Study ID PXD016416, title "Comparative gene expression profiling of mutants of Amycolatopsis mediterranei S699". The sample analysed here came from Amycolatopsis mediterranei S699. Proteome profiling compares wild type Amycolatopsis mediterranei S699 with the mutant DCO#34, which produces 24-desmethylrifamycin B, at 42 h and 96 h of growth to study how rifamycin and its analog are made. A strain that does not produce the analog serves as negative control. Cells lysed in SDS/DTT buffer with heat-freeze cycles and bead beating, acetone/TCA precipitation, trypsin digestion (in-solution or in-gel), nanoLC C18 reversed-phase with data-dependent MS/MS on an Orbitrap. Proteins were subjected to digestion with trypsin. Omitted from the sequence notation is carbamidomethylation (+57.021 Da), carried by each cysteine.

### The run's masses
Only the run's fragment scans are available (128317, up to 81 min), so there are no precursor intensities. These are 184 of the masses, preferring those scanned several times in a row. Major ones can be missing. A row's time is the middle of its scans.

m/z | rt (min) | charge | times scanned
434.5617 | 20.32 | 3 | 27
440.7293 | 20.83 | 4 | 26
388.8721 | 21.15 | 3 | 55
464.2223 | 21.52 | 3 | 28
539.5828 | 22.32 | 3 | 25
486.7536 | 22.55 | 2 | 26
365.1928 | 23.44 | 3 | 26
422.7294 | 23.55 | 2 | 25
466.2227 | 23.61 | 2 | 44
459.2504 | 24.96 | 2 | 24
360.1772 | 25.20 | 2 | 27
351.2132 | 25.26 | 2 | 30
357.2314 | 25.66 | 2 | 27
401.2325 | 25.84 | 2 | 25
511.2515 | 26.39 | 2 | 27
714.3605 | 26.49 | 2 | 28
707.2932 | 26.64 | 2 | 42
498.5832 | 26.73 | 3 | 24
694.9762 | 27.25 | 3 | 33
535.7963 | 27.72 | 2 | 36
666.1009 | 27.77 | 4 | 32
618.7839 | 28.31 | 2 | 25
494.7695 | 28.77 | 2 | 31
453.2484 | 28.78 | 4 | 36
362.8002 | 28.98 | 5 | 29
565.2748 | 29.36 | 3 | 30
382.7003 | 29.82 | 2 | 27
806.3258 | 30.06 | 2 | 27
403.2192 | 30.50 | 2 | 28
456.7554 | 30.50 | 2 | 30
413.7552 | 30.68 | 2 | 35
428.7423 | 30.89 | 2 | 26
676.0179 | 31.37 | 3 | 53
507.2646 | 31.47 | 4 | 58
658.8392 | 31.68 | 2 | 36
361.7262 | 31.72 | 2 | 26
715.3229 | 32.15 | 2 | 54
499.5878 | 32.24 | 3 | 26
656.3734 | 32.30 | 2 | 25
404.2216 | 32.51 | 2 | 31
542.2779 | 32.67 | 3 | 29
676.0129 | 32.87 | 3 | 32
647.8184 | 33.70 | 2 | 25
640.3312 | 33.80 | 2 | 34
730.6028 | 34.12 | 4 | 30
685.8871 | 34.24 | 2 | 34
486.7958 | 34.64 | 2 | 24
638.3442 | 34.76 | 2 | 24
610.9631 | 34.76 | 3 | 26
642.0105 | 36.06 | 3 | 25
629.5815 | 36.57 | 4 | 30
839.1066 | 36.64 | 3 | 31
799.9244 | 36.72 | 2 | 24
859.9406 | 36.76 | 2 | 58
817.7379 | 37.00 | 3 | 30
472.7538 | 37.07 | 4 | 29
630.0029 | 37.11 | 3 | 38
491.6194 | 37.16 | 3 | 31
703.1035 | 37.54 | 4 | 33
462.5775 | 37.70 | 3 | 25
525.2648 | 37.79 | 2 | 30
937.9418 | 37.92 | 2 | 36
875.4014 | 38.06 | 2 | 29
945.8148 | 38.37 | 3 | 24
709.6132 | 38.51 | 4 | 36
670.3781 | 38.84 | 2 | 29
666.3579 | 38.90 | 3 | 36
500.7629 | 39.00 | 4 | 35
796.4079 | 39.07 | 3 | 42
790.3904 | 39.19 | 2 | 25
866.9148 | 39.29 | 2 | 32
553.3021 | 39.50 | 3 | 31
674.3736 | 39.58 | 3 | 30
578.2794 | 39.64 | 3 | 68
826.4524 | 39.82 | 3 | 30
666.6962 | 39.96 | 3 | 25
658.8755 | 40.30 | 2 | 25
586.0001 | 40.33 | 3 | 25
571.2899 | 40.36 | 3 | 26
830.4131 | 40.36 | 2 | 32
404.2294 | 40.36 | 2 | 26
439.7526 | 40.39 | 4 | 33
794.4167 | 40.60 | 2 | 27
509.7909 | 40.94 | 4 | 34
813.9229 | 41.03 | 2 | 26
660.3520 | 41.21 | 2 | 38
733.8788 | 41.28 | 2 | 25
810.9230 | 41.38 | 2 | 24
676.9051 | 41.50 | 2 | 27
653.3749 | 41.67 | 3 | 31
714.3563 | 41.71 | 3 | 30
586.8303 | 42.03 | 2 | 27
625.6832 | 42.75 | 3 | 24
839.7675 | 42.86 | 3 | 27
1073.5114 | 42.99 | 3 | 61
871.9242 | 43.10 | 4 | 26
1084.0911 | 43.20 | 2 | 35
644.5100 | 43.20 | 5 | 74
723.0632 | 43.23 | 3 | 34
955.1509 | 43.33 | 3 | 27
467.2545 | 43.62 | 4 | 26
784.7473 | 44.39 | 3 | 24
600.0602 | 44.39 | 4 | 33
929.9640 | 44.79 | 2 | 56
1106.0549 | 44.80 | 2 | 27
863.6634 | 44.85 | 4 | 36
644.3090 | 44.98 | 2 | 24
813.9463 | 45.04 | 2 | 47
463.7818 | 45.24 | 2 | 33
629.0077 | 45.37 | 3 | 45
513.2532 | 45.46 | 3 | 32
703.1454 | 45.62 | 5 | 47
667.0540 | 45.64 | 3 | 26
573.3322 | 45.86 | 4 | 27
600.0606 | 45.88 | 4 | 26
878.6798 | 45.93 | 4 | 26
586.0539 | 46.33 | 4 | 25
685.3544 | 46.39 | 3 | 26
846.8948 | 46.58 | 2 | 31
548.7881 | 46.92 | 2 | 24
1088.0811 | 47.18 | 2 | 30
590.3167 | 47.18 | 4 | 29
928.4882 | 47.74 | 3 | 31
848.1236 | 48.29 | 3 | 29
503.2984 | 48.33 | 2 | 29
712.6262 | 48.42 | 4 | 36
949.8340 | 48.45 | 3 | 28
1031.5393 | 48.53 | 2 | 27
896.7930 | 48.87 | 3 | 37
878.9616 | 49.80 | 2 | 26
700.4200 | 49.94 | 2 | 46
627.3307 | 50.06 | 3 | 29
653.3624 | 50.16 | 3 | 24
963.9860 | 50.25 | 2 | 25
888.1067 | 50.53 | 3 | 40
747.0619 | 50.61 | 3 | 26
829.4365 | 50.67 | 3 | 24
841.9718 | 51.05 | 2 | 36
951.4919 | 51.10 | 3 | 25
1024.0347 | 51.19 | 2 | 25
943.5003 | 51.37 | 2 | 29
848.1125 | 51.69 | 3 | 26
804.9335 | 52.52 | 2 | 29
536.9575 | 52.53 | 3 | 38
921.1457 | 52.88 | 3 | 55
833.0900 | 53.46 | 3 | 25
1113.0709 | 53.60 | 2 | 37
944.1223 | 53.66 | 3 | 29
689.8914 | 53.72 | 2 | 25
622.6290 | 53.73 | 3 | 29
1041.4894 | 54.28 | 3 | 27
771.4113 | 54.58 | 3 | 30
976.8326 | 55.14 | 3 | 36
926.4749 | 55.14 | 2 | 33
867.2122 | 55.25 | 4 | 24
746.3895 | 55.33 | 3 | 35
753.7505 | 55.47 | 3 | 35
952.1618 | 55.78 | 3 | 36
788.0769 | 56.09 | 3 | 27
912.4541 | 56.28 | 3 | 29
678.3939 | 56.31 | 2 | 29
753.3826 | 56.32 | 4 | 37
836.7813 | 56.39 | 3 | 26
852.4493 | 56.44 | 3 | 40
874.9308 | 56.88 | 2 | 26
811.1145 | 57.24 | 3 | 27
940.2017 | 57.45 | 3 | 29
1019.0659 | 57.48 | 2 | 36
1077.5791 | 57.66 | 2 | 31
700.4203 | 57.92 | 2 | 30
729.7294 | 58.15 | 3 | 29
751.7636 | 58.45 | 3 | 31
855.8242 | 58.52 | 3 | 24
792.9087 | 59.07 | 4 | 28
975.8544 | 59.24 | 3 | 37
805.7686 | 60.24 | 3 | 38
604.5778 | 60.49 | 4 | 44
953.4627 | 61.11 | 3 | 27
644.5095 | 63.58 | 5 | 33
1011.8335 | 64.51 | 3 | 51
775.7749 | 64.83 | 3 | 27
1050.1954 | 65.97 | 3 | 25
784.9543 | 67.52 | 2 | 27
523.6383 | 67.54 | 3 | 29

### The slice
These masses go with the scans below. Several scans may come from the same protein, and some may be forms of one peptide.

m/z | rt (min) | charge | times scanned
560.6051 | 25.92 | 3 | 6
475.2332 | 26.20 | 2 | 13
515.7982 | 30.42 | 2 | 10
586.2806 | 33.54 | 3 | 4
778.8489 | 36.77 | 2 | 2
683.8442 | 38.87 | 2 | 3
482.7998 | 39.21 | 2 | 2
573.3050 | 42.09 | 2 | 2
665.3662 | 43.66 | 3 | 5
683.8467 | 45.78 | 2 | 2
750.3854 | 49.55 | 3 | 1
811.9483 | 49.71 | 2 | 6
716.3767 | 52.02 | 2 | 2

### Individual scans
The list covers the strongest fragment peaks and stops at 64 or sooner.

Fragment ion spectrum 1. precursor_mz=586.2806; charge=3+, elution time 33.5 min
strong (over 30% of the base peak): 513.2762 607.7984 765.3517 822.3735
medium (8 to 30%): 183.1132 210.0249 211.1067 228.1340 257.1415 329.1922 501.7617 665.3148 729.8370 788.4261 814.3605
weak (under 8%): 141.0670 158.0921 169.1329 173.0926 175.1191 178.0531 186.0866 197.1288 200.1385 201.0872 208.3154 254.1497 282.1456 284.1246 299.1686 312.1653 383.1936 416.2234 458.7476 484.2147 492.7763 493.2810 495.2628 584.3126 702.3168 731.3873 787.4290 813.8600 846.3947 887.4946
Candidates:
#1 LNAEDPDRDFAPSPGR [high, 99%]
Fragment matches: {"y1": 175.1191, "y3": 329.1922, "y4": 416.2234, "y5": 513.2762, "y5²⁺": 257.1415, "y6": 584.3126, "y7": 731.3873, "y8": 846.3947, "y9²⁺": 501.7617, "y11²⁺": 607.7984, "y12²⁺": 665.3148, "y13²⁺": 729.8370, "y14²⁺": 765.3517, "y15²⁺": 822.3735, "b2": 228.1340, "b3": 299.1686, "y1-NH3": 158.0921, "y3-NH3": 312.1653, "y5-H2O": 495.2628, "y15-NH3²⁺": 813.8600, "b2-NH3": 211.1067, "b3-NH3": 282.1456, "a2": 200.1385, "internal AE-CO": 173.0926, "internal NA": 186.0866, "internal AE": 201.0872, "internal DPDR": 484.2147, "internal PDRDFA": 702.3168}

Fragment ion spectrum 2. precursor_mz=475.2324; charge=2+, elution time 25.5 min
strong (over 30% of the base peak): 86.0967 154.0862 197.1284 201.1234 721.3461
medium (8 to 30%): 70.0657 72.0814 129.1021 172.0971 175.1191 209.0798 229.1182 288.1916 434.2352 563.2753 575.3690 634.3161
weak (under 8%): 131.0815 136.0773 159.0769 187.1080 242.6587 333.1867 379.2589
Candidates:
#1 DLSAETGTR [high, 99%]
Fragment matches: {"y1": 175.1191, "y3": 333.1867, "y4": 434.2352, "y5": 563.2753, "y6": 634.3161, "y7": 721.3461, "b2": 229.1182, "a2": 201.1234, "internal SA-CO": 131.0815, "internal SA": 159.0769, "L/I immonium": 86.0967}

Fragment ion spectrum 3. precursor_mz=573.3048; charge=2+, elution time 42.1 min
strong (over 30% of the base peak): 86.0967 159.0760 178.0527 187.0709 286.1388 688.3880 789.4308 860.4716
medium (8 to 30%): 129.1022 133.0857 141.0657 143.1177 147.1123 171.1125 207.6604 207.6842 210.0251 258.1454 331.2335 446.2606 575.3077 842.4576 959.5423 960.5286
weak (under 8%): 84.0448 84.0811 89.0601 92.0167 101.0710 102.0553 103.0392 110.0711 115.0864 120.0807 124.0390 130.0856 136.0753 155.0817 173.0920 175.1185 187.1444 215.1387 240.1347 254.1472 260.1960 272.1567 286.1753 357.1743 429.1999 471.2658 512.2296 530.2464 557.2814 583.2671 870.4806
Candidates:
#1 GEVATLEDALK [high, 99%]
Fragment matches: {"y1": 147.1123, "y2": 260.1960, "y3": 331.2335, "y4": 446.2606, "y5": 575.3077, "y6": 688.3880, "y7": 789.4308, "y8": 860.4716, "y9": 959.5423, "b2": 187.0709, "b3": 286.1388, "b4": 357.1743, "y1-H2O": 129.1022, "y1-NH3": 130.0856, "y8-H2O": 842.4576, "y9-H2O²⁺": 471.2658, "a2": 159.0760, "a3": 258.1454, "internal VA-CO": 143.1177, "internal AT-H2O": 155.0817, "internal VA": 171.1125, "internal AT": 173.0920, "internal TL-CO": 187.1444, "internal TL": 215.1387, "internal ATL": 286.1753, "internal LEDA": 429.1999, "E-H2O immonium": 84.0448, "K-NH3 immonium": 84.0811, "L/I immonium": 86.0967, "E immonium": 102.0553}

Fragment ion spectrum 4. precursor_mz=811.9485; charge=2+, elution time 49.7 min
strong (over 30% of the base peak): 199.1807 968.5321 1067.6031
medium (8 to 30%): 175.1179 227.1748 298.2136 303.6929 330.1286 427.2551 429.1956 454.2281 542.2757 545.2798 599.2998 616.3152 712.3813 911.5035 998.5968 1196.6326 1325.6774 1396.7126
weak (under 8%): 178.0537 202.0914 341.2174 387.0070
Candidates:
#1 LIAEEVGVPVAPWSR [high, 99%]
Fragment matches: {"y1": 175.1179, "y4": 545.2798, "y5": 616.3152, "y8": 911.5035, "y9": 968.5321, "y10": 1067.6031, "y11": 1196.6326, "y12": 1325.6774, "y13": 1396.7126, "b2": 227.1748, "b3": 298.2136, "b4": 427.2551, "b7": 712.3813, "a2": 199.1807, "internal AEE": 330.1286, "internal AEEV": 429.1956}

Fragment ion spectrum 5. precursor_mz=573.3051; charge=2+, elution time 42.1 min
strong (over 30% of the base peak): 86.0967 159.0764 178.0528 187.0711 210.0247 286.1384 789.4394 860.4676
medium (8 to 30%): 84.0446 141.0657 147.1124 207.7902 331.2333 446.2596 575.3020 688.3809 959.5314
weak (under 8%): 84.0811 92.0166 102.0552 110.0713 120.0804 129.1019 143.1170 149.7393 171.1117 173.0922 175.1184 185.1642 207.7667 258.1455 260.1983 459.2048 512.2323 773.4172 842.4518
The same precursor as scan 3 and at about the same time. Shared peaks include that scan's y2, y3, y4, y5, y6, y7, y8 and y9.
Candidates:
#1 GEVATLEDALK [high, 99%]
Fragment matches: {"y1": 147.1124, "y2": 260.1983, "y3": 331.2333, "y4": 446.2596, "y5": 575.3020, "y6": 688.3809, "y7": 789.4394, "y8": 860.4676, "y9": 959.5314, "b2": 187.0711, "b3": 286.1384, "y1-H2O": 129.1019, "y8-H2O": 842.4518, "a2": 159.0764, "a3": 258.1455, "internal VA-CO": 143.1170, "internal VA": 171.1117, "internal AT": 173.0922, "internal TLED": 459.2048, "E-H2O immonium": 84.0446, "K-NH3 immonium": 84.0811, "L/I immonium": 86.0967, "E immonium": 102.0552}

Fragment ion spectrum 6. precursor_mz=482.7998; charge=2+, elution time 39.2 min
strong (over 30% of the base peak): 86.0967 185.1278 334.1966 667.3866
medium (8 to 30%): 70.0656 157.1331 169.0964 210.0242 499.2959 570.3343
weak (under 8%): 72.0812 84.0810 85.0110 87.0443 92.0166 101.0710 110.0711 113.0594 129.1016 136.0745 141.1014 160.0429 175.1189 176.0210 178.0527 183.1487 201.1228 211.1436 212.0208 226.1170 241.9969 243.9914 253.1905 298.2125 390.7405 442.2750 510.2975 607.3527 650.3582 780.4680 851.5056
Candidates:
#1 LALPAGPGIR [high, 99%]
Fragment matches: {"y1": 175.1189, "y4": 442.2750, "y5": 499.2959, "y6": 570.3343, "y7": 667.3866, "y7²⁺": 334.1966, "y8": 780.4680, "y8²⁺": 390.7405, "y9": 851.5056, "b2": 185.1278, "b3": 298.2125, "y7-NH3": 650.3582, "a2": 157.1331, "internal PA-CO": 141.1014, "internal PA": 169.0964, "internal LP-CO": 183.1487, "internal LP": 211.1436, "internal PAG": 226.1170, "P immonium": 70.0656, "L/I immonium": 86.0967}

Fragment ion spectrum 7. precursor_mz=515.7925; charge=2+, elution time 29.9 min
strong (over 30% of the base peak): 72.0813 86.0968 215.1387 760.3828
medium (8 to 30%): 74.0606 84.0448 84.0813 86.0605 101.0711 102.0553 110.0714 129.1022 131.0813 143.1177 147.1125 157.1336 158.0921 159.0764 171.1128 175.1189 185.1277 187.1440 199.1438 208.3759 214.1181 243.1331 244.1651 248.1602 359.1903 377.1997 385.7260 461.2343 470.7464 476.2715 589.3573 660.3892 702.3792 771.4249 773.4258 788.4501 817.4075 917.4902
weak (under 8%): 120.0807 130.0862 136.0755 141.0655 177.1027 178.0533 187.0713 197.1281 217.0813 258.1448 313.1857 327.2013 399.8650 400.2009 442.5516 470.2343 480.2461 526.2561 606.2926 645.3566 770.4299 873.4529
Candidates:
#1 LEQALVETK [high, 99%]
Fragment matches: {"y1": 147.1125, "y2": 248.1602, "y3": 377.1997, "y4": 476.2715, "y5": 589.3573, "y6": 660.3892, "y7": 788.4501, "y8": 917.4902, "b2": 243.1331, "y1-H2O": 129.1022, "y1-NH3": 130.0862, "y3-H2O": 359.1903, "y7-H2O": 770.4299, "y7-NH3": 771.4249, "y7-H2O²⁺": 385.7260, "a2": 215.1387, "internal AL-CO": 157.1336, "internal AL": 185.1277, "internal QAL": 313.1857, "V immonium": 72.0813, "T immonium": 74.0606, "E-H2O immonium": 84.0448, "K-NH3 immonium": 84.0813, "L/I immonium": 86.0968, "Q immonium": 101.0711, "E immonium": 102.0553}

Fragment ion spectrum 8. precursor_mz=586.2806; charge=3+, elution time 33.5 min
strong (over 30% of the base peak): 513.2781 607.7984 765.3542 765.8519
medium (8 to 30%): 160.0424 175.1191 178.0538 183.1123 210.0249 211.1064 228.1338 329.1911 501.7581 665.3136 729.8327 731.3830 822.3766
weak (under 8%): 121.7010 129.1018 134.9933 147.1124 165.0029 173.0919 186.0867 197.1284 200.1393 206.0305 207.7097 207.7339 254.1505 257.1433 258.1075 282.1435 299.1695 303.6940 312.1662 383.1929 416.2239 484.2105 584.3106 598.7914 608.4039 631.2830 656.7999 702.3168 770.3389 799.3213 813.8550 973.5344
Same precursor as scan 1 and at about the same time. Recurring here: scan 1's y6, y7, y9²⁺, y11²⁺, y12²⁺, y13²⁺, y14²⁺ and y15²⁺.
Candidates:
#1 LNAEDPDRDFAPSPGR [high, 99%]
Fragment matches: {"y1": 175.1191, "y3": 329.1911, "y4": 416.2239, "y5": 513.2781, "y5²⁺": 257.1433, "y6": 584.3106, "y7": 731.3830, "y9²⁺": 501.7581, "y11²⁺": 607.7984, "y12²⁺": 665.3136, "y13²⁺": 729.8327, "y14²⁺": 765.3542, "y15²⁺": 822.3766, "b2": 228.1338, "b3": 299.1695, "y3-NH3": 312.1662, "y11-H2O²⁺": 598.7914, "y12-NH3²⁺": 656.7999, "y15-NH3²⁺": 813.8550, "b2-NH3": 211.1064, "b3-NH3": 282.1435, "a2": 200.1393, "internal NA": 186.0867, "internal DPDR": 484.2105, "internal PDRDF": 631.2830, "internal PDRDFA": 702.3168, "y14²⁺ isotope": 765.8519}

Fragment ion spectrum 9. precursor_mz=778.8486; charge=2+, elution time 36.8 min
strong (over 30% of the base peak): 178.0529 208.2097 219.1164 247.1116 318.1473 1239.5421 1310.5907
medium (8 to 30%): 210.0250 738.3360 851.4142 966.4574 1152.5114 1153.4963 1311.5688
Candidates:
#1 M(+15.99)VASGEDLAEAYER [fairly high, 90%]
Fragment matches: {"y6": 738.3360, "y7": 851.4142, "y8": 966.4574, "y10": 1152.5114, "y11": 1239.5421, "y12": 1310.5907, "b2": 247.1116, "b3": 318.1473, "a2": 219.1164}

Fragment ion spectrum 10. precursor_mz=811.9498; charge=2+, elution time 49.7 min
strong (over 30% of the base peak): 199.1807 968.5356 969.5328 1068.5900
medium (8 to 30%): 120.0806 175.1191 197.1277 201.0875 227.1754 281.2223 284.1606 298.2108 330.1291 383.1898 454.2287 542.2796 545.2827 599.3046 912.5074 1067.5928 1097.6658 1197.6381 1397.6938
The same precursor as scan 4 and at about the same time. Shared peaks include scan 4's b2, b3, y1, y4, y9 and y10.
Candidates:
#1 LIAEEVGVPVAPWSR [fairly high, 90%]
Fragment matches: {"y1": 175.1191, "y4": 545.2827, "y9": 968.5356, "y10": 1067.5928, "b2": 227.1754, "b3": 298.2108, "y5-NH3": 599.3046, "a2": 199.1807, "internal AEE": 330.1291}

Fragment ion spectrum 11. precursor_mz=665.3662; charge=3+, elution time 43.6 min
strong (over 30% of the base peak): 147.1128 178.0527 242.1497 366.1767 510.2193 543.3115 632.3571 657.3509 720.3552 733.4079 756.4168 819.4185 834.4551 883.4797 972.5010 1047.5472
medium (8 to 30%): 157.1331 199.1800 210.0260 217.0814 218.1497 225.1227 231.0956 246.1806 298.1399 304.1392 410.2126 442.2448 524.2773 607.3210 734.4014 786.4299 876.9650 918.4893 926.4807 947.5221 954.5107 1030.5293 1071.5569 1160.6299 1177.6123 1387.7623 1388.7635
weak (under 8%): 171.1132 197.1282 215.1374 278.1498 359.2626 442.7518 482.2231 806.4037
Candidates:
#1 LQVEHPITEITTGTDLVK [high, 99%]
Fragment matches: {"y1": 147.1128, "y2": 246.1806, "y3": 359.2626, "y6": 632.3571, "y7": 733.4079, "y8": 834.4551, "y9": 947.5221, "y11": 1177.6123, "y13": 1387.7623, "y16²⁺": 876.9650, "b2": 242.1497, "b5": 607.3210, "b8": 918.4893, "b9": 1047.5472, "b9²⁺": 524.2773, "b10": 1160.6299, "b2-NH3": 225.1227, "b9-NH3": 1030.5293, "internal VEH": 366.1767, "y13 isotope": 1388.7635}

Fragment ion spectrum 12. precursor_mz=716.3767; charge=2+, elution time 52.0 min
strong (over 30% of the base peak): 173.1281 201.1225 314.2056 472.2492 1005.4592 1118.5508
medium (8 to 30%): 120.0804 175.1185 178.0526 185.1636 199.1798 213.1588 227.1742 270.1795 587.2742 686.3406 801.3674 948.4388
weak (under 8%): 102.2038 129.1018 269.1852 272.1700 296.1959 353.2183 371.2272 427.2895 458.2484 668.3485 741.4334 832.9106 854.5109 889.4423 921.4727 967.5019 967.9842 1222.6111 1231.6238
Candidates:
#1 SLLLGFDVDPAER [high, 99%]
Fragment matches: {"y1": 175.1185, "y4": 472.2492, "y5": 587.2742, "y6": 686.3406, "y7": 801.3674, "y8": 948.4388, "y9": 1005.4592, "y10": 1118.5508, "y11": 1231.6238, "b2": 201.1225, "b3": 314.2056, "b4": 427.2895, "b3-H2O": 296.1959, "a2": 173.1281, "internal LL-CO": 199.1798, "internal LL": 227.1742, "F immonium": 120.0804}

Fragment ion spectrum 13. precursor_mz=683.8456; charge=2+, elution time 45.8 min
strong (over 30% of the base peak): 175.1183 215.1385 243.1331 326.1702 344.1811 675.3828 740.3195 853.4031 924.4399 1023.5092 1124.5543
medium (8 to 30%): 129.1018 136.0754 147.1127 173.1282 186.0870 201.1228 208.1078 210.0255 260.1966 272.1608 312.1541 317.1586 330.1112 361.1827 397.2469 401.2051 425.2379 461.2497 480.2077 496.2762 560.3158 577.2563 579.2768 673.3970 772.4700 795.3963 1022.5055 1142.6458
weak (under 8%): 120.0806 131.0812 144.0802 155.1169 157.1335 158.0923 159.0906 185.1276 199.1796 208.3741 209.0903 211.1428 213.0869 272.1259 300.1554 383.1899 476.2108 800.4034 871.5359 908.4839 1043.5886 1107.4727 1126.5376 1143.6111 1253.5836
Candidates:
#1 IETVALYTDADR [high, 99%]
Fragment matches: {"y1": 175.1183, "y3": 361.1827, "y4": 476.2108, "y5": 577.2563, "y6": 740.3195, "y7": 853.4031, "y8": 924.4399, "y9": 1023.5092, "y10": 1124.5543, "b2": 243.1331, "b3": 344.1811, "y1-NH3": 158.0923, "b3-H2O": 326.1702, "b4-H2O": 425.2379, "b5-H2O": 496.2762, "a2": 215.1385, "internal AL-CO": 157.1335, "internal TV-CO": 173.1282, "internal AL": 185.1276, "internal TV": 201.1228, "internal TVA": 272.1608, "internal ETVA": 401.2051, "Y immonium": 136.0754}

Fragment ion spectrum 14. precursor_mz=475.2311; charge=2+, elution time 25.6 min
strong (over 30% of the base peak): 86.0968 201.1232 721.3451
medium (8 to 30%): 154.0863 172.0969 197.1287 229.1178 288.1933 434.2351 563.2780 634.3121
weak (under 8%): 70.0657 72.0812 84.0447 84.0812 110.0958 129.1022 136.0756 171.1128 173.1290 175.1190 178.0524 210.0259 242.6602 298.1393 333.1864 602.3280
The same precursor as scan 2 and at about the same time. Shared peaks include that scan's b2, y1, y3, y4, y5, y6 and y7.
Candidates:
#1 DLSAETGTR [high, 99%]
Fragment matches: {"y1": 175.1190, "y3": 333.1864, "y4": 434.2351, "y5": 563.2780, "y6": 634.3121, "y7": 721.3451, "b2": 229.1178, "b3-H2O": 298.1393, "a2": 201.1232, "E-H2O immonium": 84.0447, "L/I immonium": 86.0968}

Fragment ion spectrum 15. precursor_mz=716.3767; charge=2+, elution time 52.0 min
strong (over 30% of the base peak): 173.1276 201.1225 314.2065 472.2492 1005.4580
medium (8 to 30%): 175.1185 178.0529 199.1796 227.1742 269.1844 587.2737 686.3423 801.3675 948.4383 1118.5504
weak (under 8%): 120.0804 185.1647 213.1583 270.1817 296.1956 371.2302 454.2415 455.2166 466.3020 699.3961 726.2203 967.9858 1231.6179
The same precursor as scan 12 and at about the same time. Shared peaks include scan 12's y4, y5, y6, y7, y8, y9, y10 and y11.
Candidates:
#1 SLLLGFDVDPAER [high, 99%]
Fragment matches: {"y1": 175.1185, "y4": 472.2492, "y5": 587.2737, "y6": 686.3423, "y7": 801.3675, "y8": 948.4383, "y9": 1005.4580, "y10": 1118.5504, "y11": 1231.6179, "b2": 201.1225, "b3": 314.2065, "y4-H2O": 454.2415, "y4-NH3": 455.2166, "b3-H2O": 296.1956, "b5-H2O": 466.3020, "a2": 173.1276, "internal LL-CO": 199.1796, "internal LL": 227.1742, "F immonium": 120.0804}

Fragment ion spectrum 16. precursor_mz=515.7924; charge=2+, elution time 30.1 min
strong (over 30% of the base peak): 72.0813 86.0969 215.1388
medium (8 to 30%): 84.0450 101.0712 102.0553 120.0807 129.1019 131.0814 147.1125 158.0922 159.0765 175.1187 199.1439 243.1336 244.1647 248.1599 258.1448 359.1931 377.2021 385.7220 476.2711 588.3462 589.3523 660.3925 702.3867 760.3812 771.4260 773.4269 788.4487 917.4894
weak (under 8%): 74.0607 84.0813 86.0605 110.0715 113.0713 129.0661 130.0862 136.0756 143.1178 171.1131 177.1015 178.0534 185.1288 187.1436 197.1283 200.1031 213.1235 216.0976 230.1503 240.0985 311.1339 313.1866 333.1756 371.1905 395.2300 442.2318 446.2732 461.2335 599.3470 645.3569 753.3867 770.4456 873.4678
The same precursor as scan 7 and at about the same time. Shared peaks include that scan's y1, y2, y3, y4, y5, y6, y7 and y8.
Candidates:
#1 LEQALVETK [high, 99%]
Fragment matches: {"y1": 147.1125, "y2": 248.1599, "y3": 377.2021, "y4": 476.2711, "y5": 589.3523, "y6": 660.3925, "y7": 788.4487, "y8": 917.4894, "b2": 243.1336, "b3": 371.1905, "b4": 442.2318, "y1-H2O": 129.1019, "y1-NH3": 130.0862, "y2-H2O": 230.1503, "y3-H2O": 359.1931, "y7-H2O": 770.4456, "y7-NH3": 771.4260, "y7-H2O²⁺": 385.7220, "a2": 215.1388, "internal AL": 185.1288, "internal QA": 200.1031, "internal QAL": 313.1866, "V immonium": 72.0813, "T immonium": 74.0607, "E-H2O immonium": 84.0450, "K-NH3 immonium": 84.0813, "L/I immonium": 86.0969, "Q immonium": 101.0712, "E immonium": 102.0553}
Apparently also in the isolation window: SAVANAASIAR, charge 2, m/z 515.79; its peaks: b2 159.0765, y1 175.1187, b3 258.1448, y4 446.2732, y6 588.3462, y7 702.3867, y8 773.4269

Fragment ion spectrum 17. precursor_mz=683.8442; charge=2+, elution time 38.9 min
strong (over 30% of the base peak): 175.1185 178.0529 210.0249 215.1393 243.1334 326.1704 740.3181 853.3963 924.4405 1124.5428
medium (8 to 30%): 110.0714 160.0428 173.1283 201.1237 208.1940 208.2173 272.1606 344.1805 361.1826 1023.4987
The same precursor as scan 13, but 7 min earlier. Recurring here: scan 13's b2, b3, y1, y3, y6, y7, y8 and y9.
Candidates:
#1 IETVALYTDADR [high, 99%]
Fragment matches: {"y1": 175.1185, "y3": 361.1826, "y6": 740.3181, "y7": 853.3963, "y8": 924.4405, "y9": 1023.4987, "b2": 243.1334, "b3": 344.1805, "b3-H2O": 326.1704, "a2": 215.1393, "internal TV-CO": 173.1283, "internal TV": 201.1237, "internal TVA": 272.1606}

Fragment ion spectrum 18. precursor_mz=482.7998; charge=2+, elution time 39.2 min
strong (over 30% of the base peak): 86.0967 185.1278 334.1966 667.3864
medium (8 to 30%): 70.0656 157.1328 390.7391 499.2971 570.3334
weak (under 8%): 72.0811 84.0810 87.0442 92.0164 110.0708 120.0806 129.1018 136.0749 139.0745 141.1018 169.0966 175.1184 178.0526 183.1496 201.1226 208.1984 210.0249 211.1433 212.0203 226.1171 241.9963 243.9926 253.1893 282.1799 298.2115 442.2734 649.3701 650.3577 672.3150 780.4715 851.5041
The same precursor as scan 6 and at about the same time. Shared peaks include that scan's y4, y5, y6, y7, y7²⁺, y8, y8²⁺ and y9.
Candidates:
#1 LALPAGPGIR [high, 99%]
Fragment matches: {"y1": 175.1184, "y4": 442.2734, "y5": 499.2971, "y6": 570.3334, "y7": 667.3864, "y7²⁺": 334.1966, "y8": 780.4715, "y8²⁺": 390.7391, "y9": 851.5041, "b2": 185.1278, "b3": 298.2115, "y7-NH3": 650.3577, "a2": 157.1328, "internal PA-CO": 141.1018, "internal PA": 169.0966, "internal LP-CO": 183.1496, "internal LP": 211.1433, "internal PAG": 226.1171, "internal ALP": 282.1799, "P immonium": 70.0656, "L/I immonium": 86.0967}

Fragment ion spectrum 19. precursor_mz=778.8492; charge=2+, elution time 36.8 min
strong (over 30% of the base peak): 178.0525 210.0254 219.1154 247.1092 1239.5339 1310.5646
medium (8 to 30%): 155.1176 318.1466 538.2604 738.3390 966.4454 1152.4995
Same precursor as scan 9 and at about the same time. Shared peaks include that scan's b2, b3, y6, y8, y10, y11 and y12.
Candidates:
#1 M(+15.99)VASGEDLAEAYER [fairly high, 90%]
Fragment matches: {"y4": 538.2604, "y6": 738.3390, "y8": 966.4454, "y10": 1152.4995, "y11": 1239.5339, "y12": 1310.5646, "b2": 247.1092, "b3": 318.1466, "a2": 219.1154}

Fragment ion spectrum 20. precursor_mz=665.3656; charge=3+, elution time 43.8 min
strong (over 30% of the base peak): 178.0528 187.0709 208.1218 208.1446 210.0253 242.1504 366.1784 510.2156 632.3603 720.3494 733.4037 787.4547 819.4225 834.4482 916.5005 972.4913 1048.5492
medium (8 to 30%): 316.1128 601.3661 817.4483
The same precursor as scan 11 and at about the same time. Shared peaks include that scan's b2, y6, y7 and y8.
Candidates:
#1 LQVEHPITEITTGTDLVK [fairly high, 90%]
Fragment matches: {"y6": 632.3603, "y7": 733.4037, "y8": 834.4482, "b2": 242.1504, "b7": 817.4483}

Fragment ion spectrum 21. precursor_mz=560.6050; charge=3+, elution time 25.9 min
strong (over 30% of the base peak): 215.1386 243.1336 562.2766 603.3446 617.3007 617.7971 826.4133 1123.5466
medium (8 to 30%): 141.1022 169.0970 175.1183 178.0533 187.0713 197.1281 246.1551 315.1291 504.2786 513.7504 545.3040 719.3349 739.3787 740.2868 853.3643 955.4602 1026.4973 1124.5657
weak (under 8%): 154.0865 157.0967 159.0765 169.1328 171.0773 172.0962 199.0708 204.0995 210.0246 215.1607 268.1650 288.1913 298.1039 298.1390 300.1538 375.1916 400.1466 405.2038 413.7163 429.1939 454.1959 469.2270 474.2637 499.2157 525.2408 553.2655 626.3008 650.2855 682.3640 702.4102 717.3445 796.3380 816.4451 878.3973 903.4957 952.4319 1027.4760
Candidates:
#1 LEGEQPAESGHAVEAR [high, 99%]
Fragment matches: {"y1": 175.1183, "y2": 246.1551, "y3": 375.1916, "y4": 474.2637, "y5": 545.3040, "y6": 682.3640, "y7": 739.3787, "y8": 826.4133, "y8²⁺": 413.7163, "y9": 955.4602, "y10": 1026.4973, "y10²⁺": 513.7504, "y11": 1123.5466, "y11²⁺": 562.2766, "y12²⁺": 626.3008, "y14²⁺": 719.3349, "b2": 243.1336, "b3": 300.1538, "b4": 429.1939, "y8-NH3²⁺": 405.2038, "y9-H2O²⁺": 469.2270, "y11-H2O²⁺": 553.2655, "y12-H2O²⁺": 617.3007, "y12-NH3²⁺": 617.7971, "a2": 215.1386, "internal PA-CO": 141.1022, "internal EG-CO": 159.0765, "internal PA": 169.0970, "internal EG": 187.0713, "internal PAE": 298.1390, "internal GEQ": 315.1291}

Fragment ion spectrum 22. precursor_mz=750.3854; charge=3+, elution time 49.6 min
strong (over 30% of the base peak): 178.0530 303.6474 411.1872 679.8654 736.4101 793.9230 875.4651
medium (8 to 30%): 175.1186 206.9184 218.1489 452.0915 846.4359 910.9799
Candidates:
#1 EADLAYDLGPASARPYLDLAK [fairly high, 90%]
Fragment matches: {"y2": 218.1489, "y13²⁺": 679.8654, "y14²⁺": 736.4101, "y15²⁺": 793.9230, "y16²⁺": 875.4651, "y17²⁺": 910.9799, "b4-H2O": 411.1872}

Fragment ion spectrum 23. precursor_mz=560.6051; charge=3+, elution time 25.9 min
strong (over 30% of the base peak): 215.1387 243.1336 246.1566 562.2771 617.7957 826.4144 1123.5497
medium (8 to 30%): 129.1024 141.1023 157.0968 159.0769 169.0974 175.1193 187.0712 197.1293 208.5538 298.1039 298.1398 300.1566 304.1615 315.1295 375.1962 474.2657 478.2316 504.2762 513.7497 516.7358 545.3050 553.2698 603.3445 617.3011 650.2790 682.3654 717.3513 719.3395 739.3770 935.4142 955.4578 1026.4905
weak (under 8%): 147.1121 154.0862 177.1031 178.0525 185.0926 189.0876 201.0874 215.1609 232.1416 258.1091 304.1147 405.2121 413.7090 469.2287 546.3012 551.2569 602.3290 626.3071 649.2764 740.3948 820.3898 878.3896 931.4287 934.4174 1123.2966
The same precursor as scan 21 and at about the same time. Recurring here: that scan's y8²⁺, y9, y10, y10²⁺, y11, y11²⁺, y12²⁺ and y14²⁺.
Candidates:
#1 LEGEQPAESGHAVEAR [high, 99%]
Fragment matches: {"y1": 175.1193, "y2": 246.1566, "y3": 375.1962, "y4": 474.2657, "y5": 545.3050, "y6": 682.3654, "y7": 739.3770, "y8": 826.4144, "y8²⁺": 413.7090, "y9": 955.4578, "y9²⁺": 478.2316, "y10": 1026.4905, "y10²⁺": 513.7497, "y11": 1123.5497, "y11²⁺": 562.2771, "y12²⁺": 626.3071, "y14²⁺": 719.3395, "b2": 243.1336, "b3": 300.1566, "y9-H2O²⁺": 469.2287, "y11-H2O²⁺": 553.2698, "y12-H2O²⁺": 617.3011, "y12-NH3²⁺": 617.7957, "a2": 215.1387, "internal PA-CO": 141.1023, "internal EG-CO": 159.0769, "internal PA": 169.0974, "internal EG": 187.0712, "internal AE": 201.0874, "internal EQ": 258.1091, "internal PAE": 298.1398, "internal GEQ": 315.1295}

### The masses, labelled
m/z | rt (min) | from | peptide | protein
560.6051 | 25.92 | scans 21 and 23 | LEGEQPAESGHAVEAR | biotin carboxylase (A0A9R0NY31)
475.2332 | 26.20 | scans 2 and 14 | DLSAETGTR | biotin carboxylase (A0A9R0NY31)
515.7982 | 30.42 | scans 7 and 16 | LEQALVETK | biotin carboxylase (A0A9R0NY31)
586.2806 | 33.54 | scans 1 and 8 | LNAEDPDRDFAPSPGR | biotin carboxylase (A0A9R0NY31)
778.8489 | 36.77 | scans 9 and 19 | M(+15.99)VASGEDLAEAYER | biotin carboxylase (A0A9R0NY31)
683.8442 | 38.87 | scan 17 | IETVALYTDADR | biotin carboxylase (A0A9R0NY31)
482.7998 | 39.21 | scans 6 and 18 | LALPAGPGIR | biotin carboxylase (A0A9R0NY31)
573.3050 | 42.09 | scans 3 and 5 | GEVATLEDALK | biotin carboxylase (A0A9R0NY31)
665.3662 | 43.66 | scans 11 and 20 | LQVEHPITEITTGTDLVK | biotin carboxylase (A0A9R0NY31)
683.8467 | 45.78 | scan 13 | IETVALYTDADR | biotin carboxylase (A0A9R0NY31)
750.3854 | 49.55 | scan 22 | EADLAYDLGPASARPYLDLAK | biotin carboxylase (A0A9R0NY31)
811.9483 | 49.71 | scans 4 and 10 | LIAEEVGVPVAPWSR | biotin carboxylase (A0A9R0NY31)
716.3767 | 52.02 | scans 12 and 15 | SLLLGFDVDPAER | biotin carboxylase (A0A9R0NY31)

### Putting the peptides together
- Scans 1, 2, 3, 4, 5, 6, 7, 8, 9, 10, 11, 12, 13, 14, 15, 16, 17, 18, 19, 20, 21, 22 and 23: 12 peptides of biotin carboxylase (RAM_21220, A0A9R0NY31). These scans cover residues 23-43, 50-79, 126-151, 175-188, 298-315, 326-357, 361-370 and 698-710 of its 1825 residues.